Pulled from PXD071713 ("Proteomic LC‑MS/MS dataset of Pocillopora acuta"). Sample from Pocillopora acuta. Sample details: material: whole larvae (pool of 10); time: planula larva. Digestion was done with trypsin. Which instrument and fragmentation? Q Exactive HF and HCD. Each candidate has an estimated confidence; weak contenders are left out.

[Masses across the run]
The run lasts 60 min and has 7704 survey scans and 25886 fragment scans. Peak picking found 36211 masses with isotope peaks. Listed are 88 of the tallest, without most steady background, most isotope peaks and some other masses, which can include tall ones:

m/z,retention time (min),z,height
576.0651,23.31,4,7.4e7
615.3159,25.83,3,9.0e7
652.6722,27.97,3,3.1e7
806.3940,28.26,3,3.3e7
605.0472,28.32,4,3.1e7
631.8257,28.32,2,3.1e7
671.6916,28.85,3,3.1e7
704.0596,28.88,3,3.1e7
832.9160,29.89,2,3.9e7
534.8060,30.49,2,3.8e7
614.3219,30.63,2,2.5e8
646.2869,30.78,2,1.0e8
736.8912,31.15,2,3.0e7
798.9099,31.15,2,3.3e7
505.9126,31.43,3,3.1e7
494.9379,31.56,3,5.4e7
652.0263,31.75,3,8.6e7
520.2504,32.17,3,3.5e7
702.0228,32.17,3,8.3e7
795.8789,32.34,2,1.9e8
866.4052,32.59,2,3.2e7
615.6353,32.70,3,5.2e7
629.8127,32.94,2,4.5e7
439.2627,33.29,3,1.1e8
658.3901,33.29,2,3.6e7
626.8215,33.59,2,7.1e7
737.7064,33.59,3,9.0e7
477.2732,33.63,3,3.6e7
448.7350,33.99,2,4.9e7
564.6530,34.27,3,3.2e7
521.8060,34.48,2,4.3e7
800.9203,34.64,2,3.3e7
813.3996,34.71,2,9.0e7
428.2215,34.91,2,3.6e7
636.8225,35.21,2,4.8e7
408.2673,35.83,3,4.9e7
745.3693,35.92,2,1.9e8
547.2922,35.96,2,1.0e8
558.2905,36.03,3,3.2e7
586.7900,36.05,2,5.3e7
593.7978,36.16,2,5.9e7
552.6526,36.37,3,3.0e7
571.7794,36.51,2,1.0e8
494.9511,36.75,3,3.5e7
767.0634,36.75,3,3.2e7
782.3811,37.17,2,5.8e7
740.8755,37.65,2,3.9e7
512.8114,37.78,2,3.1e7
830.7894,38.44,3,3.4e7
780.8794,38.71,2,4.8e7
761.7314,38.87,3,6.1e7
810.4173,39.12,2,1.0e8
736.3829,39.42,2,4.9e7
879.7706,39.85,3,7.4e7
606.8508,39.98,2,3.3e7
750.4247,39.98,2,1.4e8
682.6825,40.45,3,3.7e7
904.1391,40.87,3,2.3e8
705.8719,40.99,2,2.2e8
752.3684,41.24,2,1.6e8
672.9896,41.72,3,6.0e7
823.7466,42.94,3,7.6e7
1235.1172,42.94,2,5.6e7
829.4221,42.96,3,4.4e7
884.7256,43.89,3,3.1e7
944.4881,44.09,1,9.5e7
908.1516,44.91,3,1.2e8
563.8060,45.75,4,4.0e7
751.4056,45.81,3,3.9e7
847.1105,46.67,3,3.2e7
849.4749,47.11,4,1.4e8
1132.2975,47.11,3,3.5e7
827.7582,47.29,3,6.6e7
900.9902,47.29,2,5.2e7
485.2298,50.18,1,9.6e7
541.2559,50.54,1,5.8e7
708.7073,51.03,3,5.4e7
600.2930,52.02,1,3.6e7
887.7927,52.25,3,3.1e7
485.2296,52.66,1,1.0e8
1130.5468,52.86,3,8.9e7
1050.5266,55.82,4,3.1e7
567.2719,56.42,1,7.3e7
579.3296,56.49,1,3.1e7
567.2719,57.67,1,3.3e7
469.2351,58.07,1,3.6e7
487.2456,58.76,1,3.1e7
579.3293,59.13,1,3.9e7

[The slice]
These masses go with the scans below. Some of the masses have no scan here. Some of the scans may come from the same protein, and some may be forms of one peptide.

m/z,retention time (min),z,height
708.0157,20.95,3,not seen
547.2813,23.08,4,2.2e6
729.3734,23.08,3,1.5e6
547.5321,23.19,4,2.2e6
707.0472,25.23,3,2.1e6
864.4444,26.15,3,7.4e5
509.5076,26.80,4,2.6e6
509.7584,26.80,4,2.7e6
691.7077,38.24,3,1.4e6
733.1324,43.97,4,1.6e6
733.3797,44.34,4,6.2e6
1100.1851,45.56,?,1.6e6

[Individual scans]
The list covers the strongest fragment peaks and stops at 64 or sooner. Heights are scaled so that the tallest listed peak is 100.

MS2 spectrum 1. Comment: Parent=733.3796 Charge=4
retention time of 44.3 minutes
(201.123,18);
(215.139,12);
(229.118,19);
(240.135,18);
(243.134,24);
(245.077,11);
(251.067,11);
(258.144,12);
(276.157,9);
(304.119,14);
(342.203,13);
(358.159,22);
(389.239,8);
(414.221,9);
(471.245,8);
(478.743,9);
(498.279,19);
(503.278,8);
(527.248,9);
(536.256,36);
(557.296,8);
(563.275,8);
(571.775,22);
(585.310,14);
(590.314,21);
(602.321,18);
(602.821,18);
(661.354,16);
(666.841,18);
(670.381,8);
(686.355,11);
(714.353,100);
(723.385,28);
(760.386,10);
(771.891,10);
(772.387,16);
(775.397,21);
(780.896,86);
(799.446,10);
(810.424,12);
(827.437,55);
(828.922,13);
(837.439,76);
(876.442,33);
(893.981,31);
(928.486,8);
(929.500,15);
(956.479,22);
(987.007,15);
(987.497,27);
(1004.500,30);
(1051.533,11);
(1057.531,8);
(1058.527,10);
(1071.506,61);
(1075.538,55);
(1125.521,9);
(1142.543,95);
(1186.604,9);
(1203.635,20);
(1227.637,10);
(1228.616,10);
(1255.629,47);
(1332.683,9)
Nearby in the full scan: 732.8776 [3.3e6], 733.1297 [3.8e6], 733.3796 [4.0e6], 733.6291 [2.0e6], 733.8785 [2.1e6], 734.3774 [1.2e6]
Peaks accounted for:
internal-ID-CO 201.123
internal-EL-CO 215.139
internal-ID 229.118
internal-EL 243.134
internal-ED 245.077
y2-H2O 258.144
y2 276.157
internal-LID 342.203
internal-LED 358.159
y3 389.239
b7(2+) 414.221
internal-IDLE 471.245
b8(2+) 478.743
b4 498.279
y4 503.278
b9-H2O(2+) 527.248
b9(2+) 536.256
b10(2+) 571.775
b5 585.310
y5 590.314
y11(2+) 602.321
y11(2+)+i 602.821
y6 661.354
y12(2+) 666.841
a6 686.355
b6 714.353
y13(2+) 723.385
y14-H2O(2+) 771.891
y14-NH3(2+) 772.387
y7 775.397
y14(2+) 780.896
a7 799.446
b7 827.437
y15-NH3(2+) 828.922
y15(2+) 837.439
y8 876.442
y16(2+) 893.981
a8 928.486
y17(2+) 929.500
b8 956.479
y18(2+) 987.007
y9 1004.500
y19(2+) 1051.533
y10-H2O 1057.531
y10-H2O+i 1058.527
b9 1071.506
y10 1075.538
b10-NH3 1125.521
b10 1142.543
y11-NH3 1186.604
y11 1203.635
a11 1227.637
b11 1255.629
y12 1332.683
Plausible peptides:
- NRLNSELEDALIDLEKAQTNASNLEK isolated at M+2, 99%

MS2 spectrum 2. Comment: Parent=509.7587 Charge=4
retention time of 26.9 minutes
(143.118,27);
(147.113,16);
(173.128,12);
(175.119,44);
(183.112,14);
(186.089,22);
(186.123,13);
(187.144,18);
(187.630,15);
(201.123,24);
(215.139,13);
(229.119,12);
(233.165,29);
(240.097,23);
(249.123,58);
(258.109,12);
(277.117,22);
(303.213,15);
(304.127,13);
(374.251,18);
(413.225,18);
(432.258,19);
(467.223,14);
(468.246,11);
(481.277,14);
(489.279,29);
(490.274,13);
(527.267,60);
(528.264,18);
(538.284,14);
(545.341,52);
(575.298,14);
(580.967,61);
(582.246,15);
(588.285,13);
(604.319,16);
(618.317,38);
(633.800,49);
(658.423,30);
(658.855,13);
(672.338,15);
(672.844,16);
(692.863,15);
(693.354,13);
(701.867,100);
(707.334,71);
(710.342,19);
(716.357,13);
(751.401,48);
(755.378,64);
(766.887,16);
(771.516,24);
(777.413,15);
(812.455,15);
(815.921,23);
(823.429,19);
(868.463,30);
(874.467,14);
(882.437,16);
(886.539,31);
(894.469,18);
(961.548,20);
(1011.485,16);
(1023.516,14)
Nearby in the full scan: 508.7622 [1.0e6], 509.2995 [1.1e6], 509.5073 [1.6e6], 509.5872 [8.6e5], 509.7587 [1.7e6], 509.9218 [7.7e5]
Peaks accounted for:
y1 175.119
y3(2+) 187.630
a2 249.123
b2 277.117
y2 303.213
y3 374.251
b8(2+) 467.223
y12(3+) 468.246
y4 489.279
b10(2+) 588.285
y5 618.317
y12-H2O(2+) 692.863
y12-NH3(2+) 693.354
y12(2+) 701.867
y13(2+) 751.401
y14(2+) 815.921
Plausible peptides:
- FEQEVSGRLEELEDAKR isolated at M+1, 99%

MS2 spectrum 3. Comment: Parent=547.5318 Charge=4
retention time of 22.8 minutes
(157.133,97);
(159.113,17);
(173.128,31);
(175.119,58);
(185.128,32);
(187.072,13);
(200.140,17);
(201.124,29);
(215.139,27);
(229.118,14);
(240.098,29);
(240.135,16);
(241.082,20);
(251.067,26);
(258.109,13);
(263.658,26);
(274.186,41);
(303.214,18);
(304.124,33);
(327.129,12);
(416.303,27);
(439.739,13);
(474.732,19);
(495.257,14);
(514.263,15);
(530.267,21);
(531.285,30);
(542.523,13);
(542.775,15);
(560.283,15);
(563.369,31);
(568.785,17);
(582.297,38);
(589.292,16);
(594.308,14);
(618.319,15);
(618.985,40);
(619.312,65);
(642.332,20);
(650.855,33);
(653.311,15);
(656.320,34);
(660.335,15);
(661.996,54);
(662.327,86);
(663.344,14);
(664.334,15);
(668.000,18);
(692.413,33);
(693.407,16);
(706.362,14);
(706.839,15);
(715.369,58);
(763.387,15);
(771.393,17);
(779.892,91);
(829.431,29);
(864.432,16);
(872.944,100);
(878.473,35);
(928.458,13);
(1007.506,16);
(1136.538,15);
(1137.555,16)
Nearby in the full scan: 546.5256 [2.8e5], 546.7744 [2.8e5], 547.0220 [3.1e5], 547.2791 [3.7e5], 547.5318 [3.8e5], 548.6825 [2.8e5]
Peaks accounted for:
a2 157.133
y1 175.119
b2 185.128
internal-VE-CO 201.124
internal-VE 229.118
internal-EQ-H2O 240.098
internal-EQ 258.109
y2 274.186
y4-H2O 514.263
y8(2+) 530.267
parent-H2O(4+) 542.775
y14(3+) 582.297
y9(2+) 594.308
y10-NH3(2+) 642.332
y10(2+) 650.855
y16(3+) 668.000
y11-H2O(2+) 706.362
y11(2+) 715.369
y12(2+) 779.892
y13(2+) 829.431
y14-NH3(2+) 864.432
y14(2+) 872.944
y15-NH3(2+) 928.458
Plausible peptides:
- ALEQSVEELKRQNEEEVR isolated at M+1, 99%

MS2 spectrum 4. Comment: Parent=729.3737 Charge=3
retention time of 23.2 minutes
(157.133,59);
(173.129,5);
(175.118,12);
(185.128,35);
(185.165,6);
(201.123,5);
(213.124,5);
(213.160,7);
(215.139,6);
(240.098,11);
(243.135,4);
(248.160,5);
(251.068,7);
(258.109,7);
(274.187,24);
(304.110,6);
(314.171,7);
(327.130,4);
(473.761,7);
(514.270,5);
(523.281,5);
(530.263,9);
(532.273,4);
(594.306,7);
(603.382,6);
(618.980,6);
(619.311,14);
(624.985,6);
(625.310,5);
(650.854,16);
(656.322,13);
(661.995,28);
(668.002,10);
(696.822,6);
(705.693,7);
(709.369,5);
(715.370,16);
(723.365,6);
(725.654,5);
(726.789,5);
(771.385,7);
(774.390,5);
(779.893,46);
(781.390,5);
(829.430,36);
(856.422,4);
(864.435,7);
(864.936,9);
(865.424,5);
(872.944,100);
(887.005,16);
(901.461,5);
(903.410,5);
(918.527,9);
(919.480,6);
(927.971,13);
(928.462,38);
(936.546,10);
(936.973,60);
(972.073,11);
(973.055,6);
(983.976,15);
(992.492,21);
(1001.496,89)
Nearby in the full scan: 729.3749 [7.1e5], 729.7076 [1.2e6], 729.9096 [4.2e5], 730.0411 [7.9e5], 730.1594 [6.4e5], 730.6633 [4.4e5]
Peaks accounted for:
a2 157.133
y1 175.118
b2 185.128
internal-LE-CO 215.139
internal-EQ-H2O 240.098
internal-LE 243.135
internal-EQ 258.109
y2 274.187
b3 314.171
y8(2+) 530.263
y4 532.273
y9(2+) 594.306
y15(3+) 624.985
y10(2+) 650.854
y16(3+) 668.002
y17(3+) 705.693
y11(2+) 715.370
parent-H2O(3+) 723.365
y12-NH3(2+) 771.385
y12(2+) 779.893
y13(2+) 829.430
y14-NH3(2+) 864.435
y14-NH3(2+)+i 864.936
y14(2+) 872.944
y7 903.410
y15-H2O(2+) 927.971
y15-NH3(2+) 928.462
y15(2+) 936.973
y16-H2O(2+) 992.492
y16(2+) 1001.496
Plausible peptides:
- ALEQSVEELKRQNEEEVR, 99%

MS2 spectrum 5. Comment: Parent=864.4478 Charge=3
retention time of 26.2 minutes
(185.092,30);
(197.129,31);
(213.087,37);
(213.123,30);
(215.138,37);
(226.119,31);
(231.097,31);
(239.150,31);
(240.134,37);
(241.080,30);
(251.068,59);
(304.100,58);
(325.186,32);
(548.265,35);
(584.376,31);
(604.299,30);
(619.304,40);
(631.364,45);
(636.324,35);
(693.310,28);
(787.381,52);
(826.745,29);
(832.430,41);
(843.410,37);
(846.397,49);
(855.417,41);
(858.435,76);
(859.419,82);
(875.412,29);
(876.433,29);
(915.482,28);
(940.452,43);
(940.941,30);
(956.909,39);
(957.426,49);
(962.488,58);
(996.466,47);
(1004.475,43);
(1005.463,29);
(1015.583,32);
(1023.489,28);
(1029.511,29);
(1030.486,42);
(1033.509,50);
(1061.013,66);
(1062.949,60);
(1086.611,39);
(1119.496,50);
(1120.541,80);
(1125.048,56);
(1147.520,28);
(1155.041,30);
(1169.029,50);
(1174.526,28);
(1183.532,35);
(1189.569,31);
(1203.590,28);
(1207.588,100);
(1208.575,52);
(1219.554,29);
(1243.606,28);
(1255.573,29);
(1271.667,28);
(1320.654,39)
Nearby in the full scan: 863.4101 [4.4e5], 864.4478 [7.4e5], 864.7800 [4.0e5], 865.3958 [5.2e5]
Peaks accounted for:
b2-H2O 197.129
b2 215.138
b3-H2O 325.186
y5 548.265
b5 584.376
y12(2+) 604.299
y6 619.304
b11(2+) 636.324
y23(3+) 826.745
parent-H2O(3+) 858.435
y18(2+) 940.452
y9 962.488
y19(2+) 1004.475
y10 1033.509
y20(2+) 1061.013
y11 1120.541
y21(2+) 1125.048
y12-H2O 1189.569
y12 1207.588
y13 1320.654
Plausible peptides:
- LTQKLQETEEALSSASQKASNAEK, 99%

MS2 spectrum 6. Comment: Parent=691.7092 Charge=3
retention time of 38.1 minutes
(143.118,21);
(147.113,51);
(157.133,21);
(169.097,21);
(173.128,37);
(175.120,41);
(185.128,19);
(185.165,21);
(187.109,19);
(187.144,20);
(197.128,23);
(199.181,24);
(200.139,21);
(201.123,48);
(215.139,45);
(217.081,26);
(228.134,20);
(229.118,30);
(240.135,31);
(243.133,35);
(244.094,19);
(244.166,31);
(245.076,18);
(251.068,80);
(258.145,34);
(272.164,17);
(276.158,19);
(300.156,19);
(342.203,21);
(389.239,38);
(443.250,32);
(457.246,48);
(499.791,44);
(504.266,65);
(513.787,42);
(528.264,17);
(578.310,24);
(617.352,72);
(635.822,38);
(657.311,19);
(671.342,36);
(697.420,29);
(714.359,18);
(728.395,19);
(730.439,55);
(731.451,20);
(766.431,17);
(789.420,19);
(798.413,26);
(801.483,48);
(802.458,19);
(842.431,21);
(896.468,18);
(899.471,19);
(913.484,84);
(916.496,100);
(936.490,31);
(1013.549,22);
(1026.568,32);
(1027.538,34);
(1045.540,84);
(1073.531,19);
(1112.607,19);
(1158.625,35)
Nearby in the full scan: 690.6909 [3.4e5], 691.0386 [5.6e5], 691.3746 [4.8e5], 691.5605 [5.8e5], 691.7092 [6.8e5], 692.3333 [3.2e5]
Peaks accounted for:
y1 147.113
internal-AL-CO 157.133
internal-AL 185.128
b2 200.139
internal-ID-CO 201.123
internal-EL-CO 215.139
internal-SE 217.081
internal-LN 228.134
internal-ID 229.118
internal-EL 243.133
internal-ED 245.076
y2-H2O 258.145
y2 276.158
internal-DAL 300.156
internal-LID 342.203
y3 389.239
b8(2+) 457.246
y4 504.266
b9(2+) 513.787
b10(2+) 578.310
y5 617.352
b11(2+) 635.822
b12(2+) 671.342
y6 730.439
b7-H2O 766.431
b8-NH3 896.468
y8-NH3 899.471
b8 913.484
y8 916.496
y16(2+) 936.490
b9 1026.568
y9-H2O 1027.538
y9 1045.540
y10 1158.625
Plausible peptides:
- AKNRLNSELEDALIDLEK isolated at M+2, 99%

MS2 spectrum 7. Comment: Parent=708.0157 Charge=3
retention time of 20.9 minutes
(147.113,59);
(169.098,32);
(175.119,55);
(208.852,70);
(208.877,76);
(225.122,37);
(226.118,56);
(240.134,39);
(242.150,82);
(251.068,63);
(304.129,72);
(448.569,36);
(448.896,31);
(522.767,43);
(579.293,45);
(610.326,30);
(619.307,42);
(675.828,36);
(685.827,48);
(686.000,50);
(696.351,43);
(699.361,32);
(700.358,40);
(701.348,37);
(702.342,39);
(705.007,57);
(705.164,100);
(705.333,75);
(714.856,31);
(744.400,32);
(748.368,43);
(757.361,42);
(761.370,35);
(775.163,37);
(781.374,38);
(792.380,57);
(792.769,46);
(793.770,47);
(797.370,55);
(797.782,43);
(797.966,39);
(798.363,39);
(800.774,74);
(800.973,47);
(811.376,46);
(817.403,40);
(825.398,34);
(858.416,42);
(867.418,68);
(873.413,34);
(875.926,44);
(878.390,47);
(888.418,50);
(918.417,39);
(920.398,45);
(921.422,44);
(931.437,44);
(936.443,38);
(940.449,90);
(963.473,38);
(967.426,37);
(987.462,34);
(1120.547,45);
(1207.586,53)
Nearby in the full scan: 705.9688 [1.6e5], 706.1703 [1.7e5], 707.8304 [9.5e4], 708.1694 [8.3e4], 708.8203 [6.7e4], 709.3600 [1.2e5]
Peaks accounted for:
y1 147.113
b2-NH3 225.122
b2 242.150
y6 619.307
y14(2+) 696.351
y16(2+) 825.398
y8-NH3 858.416
y17-NH3(2+) 867.418
y17(2+) 875.926
y18-H2O(2+) 931.437
y18(2+) 940.449
y11 1120.547
y12 1207.586
Plausible peptides:
- LQETEEALSSASQKASNAEK isolated at M+1, 90%

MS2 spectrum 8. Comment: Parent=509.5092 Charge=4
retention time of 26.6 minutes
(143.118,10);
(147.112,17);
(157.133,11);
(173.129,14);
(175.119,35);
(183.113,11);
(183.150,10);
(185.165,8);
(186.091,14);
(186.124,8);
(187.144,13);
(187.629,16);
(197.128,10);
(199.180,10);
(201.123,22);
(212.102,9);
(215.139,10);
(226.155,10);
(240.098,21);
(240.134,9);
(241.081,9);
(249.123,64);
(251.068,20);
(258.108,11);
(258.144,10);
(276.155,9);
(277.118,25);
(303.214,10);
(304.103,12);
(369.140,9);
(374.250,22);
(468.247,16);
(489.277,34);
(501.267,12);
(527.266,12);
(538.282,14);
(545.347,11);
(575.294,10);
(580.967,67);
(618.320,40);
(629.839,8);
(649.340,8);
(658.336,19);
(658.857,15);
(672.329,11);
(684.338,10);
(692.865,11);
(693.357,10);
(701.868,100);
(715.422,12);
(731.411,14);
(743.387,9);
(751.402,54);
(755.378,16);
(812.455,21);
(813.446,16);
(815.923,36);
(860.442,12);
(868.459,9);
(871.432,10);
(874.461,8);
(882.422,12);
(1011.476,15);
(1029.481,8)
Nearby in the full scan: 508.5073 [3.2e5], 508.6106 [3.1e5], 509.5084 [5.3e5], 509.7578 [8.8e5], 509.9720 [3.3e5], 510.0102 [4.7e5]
Peaks accounted for:
y1 175.119
y3(2+) 187.629
internal-EQ-H2O 240.098
a2 249.123
internal-EQ 258.108
b2 277.118
y2 303.214
y3 374.250
y12(3+) 468.247
y4 489.277
y13(3+) 501.267
y5 618.320
y10(2+) 629.839
y11-H2O(2+) 649.340
y12-H2O(2+) 692.865
y12-NH3(2+) 693.357
y12(2+) 701.868
y6 731.411
y13(2+) 751.402
y14(2+) 815.923
y7 860.442
y15-NH3(2+) 871.432
Plausible peptides:
- FEQEVSGRLEELEDAKR, 99%

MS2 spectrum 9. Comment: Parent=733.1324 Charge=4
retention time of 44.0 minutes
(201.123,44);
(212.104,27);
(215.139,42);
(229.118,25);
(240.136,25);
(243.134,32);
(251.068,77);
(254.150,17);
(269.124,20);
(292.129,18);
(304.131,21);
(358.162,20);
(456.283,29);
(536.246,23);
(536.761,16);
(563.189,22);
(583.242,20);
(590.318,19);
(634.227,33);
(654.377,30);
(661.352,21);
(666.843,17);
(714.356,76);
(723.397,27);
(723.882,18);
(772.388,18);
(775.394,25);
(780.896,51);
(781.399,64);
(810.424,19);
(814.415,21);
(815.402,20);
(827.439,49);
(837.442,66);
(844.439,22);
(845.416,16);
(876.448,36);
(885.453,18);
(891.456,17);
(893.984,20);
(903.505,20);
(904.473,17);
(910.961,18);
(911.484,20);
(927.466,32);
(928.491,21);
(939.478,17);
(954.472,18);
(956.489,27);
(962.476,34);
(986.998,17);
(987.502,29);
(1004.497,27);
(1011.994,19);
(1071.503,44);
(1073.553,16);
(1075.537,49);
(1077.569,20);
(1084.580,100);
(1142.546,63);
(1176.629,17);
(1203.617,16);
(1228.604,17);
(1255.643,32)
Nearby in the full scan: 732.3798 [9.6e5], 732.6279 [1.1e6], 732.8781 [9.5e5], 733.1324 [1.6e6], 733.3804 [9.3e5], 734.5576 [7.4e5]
Peaks accounted for:
internal-ID-CO 201.123
internal-EL-CO 215.139
internal-ID 229.118
internal-EL 243.134
internal-LED 358.162
b9(2+) 536.246
y5 590.318
y6 661.352
y12(2+) 666.843
b6 714.356
y13(2+) 723.397
y14-NH3(2+) 772.388
y7 775.394
y14(2+) 780.896
y14(2+)+i 781.399
b7-NH3 810.424
b7 827.439
y15(2+) 837.442
y8 876.448
y16-NH3(2+) 885.453
y16(2+) 893.984
b16(2+) 927.466
a8 928.491
b17-NH3(2+) 954.472
b8 956.489
y18(2+) 986.998
y18(2+)+i 987.502
y9 1004.497
b9 1071.503
y10 1075.537
b19(2+) 1077.569
b10 1142.546
y11 1203.617
b11 1255.643
Plausible peptides:
- NRLNSELEDALIDLEKAQTNASNLEK isolated at M+1, 99%

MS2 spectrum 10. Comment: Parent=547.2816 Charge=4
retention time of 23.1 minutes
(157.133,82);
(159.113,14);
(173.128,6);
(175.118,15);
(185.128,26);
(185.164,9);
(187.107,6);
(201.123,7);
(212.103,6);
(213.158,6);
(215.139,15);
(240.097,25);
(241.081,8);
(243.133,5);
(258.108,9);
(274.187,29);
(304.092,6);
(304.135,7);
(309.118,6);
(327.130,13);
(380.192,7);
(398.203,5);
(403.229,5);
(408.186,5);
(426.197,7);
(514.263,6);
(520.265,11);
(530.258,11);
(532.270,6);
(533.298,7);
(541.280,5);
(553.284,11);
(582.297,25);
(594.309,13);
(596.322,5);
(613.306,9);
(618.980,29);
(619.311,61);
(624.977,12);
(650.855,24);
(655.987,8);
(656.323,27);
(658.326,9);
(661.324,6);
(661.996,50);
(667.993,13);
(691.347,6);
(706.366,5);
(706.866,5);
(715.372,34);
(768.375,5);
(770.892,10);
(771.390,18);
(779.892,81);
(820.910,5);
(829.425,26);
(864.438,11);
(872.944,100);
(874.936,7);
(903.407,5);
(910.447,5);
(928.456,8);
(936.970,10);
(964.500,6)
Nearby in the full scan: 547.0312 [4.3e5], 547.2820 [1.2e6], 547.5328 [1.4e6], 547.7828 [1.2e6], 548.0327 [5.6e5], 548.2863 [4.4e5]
Same neutral mass as scan 4, in a different charge state and at about the same time. The peaks in common include that scan's y10(2+), y11(2+), y12(2+), y13(2+), y14(2+), y15(2+), y15(3+) and y16(3+).
Peaks accounted for:
a2 157.133
internal-SV-CO 159.113
y1 175.118
b2 185.128
internal-SV 187.107
internal-LE-CO 215.139
internal-EQ-H2O 240.097
internal-LE 243.133
internal-EQ 258.108
y2 274.187
y3 403.229
y4-H2O 514.263
y12(3+) 520.265
y8(2+) 530.258
y4 532.270
y13(3+) 553.284
y14(3+) 582.297
y9(2+) 594.309
y15(3+) 624.977
y10(2+) 650.855
y16(3+) 667.993
y11-H2O(2+) 706.366
y11-NH3(2+) 706.866
y11(2+) 715.372
y12-H2O(2+) 770.892
y12(2+) 779.892
y13-NH3(2+) 820.910
y13(2+) 829.425
y14-NH3(2+) 864.438
y14(2+) 872.944
y7 903.407
y15-NH3(2+) 928.456
y15(2+) 936.970
Plausible peptides:
- ALEQSVEELKRQNEEEVR, 99%

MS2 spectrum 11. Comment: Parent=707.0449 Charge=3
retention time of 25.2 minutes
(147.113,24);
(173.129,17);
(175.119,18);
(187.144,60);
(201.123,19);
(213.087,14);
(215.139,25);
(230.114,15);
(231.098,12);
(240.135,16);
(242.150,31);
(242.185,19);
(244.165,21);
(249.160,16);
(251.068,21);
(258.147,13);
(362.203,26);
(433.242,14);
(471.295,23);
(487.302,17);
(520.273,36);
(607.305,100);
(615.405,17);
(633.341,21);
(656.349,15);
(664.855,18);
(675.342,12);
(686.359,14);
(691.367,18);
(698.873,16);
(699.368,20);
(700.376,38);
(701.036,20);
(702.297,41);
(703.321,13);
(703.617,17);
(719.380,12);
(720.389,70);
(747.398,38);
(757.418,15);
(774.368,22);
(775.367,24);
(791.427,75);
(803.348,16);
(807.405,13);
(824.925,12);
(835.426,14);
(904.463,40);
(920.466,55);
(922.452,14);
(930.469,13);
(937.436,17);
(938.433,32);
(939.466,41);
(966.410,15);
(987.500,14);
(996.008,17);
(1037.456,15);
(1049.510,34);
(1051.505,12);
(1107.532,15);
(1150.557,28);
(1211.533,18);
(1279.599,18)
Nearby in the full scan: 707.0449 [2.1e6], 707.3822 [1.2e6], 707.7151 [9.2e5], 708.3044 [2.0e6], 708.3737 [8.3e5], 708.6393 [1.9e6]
Peaks accounted for:
y1 147.113
internal-LS-CO 173.129
internal-LT-CO 187.144
internal-LS 201.123
internal-ET-H2O 213.087
internal-LT 215.139
internal-TQ 230.114
internal-ET 231.098
internal-LQ 242.150
b2 242.185
y2-NH3 258.147
y3 362.203
y4 433.242
b4 471.295
y5 520.273
y6 607.305
b11-NH3(2+) 656.349
b11(2+) 664.855
b12-H2O(2+) 691.367
b12(2+) 700.376
parent-H2O(3+) 701.036
y7 720.389
y8 791.427
y15(2+) 824.925
b15-NH3(2+) 835.426
y9 920.466
y17-H2O(2+) 930.469
y17(2+) 939.466
y18-NH3(2+) 987.500
y18(2+) 996.008
y10 1049.510
y11 1150.557
y12 1279.599
Plausible peptides:
- KLTQKLQETEEALSSASQK, 99%

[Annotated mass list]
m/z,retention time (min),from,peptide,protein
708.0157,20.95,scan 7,LQETEEALSSASQKASNAEK isolated at M+1,Myosin motor domain-containing protein (A0A3M6UH47)
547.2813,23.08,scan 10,ALEQSVEELKRQNEEEVR,Myosin motor domain-containing protein (A0A3M6UH47)
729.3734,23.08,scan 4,ALEQSVEELKRQNEEEVR,Myosin motor domain-containing protein (A0A3M6UH47)
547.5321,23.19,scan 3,ALEQSVEELKRQNEEEVR isolated at M+1,Myosin motor domain-containing protein (A0A3M6UH47)
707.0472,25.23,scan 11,KLTQKLQETEEALSSASQK,Myosin motor domain-containing protein (A0A3M6UH47)
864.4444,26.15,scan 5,LTQKLQETEEALSSASQKASNAEK,Myosin motor domain-containing protein (A0A3M6UH47)
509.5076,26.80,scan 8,FEQEVSGRLEELEDAKR,Myosin motor domain-containing protein (A0A3M6UH47)
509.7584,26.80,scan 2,FEQEVSGRLEELEDAKR isolated at M+1,Myosin motor domain-containing protein (A0A3M6UH47)
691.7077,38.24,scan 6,AKNRLNSELEDALIDLEK isolated at M+2,Myosin motor domain-containing protein (A0A3M6UH47)
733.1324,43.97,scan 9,NRLNSELEDALIDLEKAQTNASNLEK isolated at M+1,Myosin motor domain-containing protein (A0A3M6UH47)
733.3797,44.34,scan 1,NRLNSELEDALIDLEKAQTNASNLEK isolated at M+2,Myosin motor domain-containing protein (A0A3M6UH47)
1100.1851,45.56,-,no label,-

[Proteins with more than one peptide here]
- Scans 1, 2, 3, 4, 5, 6, 7, 8, 9, 10 and 11: 7 peptides of Myosin motor domain-containing protein (pdam_00004233, A0A3M6UH47, Pocillopora damicornis). These scans cover residues 1293-1310 and 1361-1430 of its 1980 residues.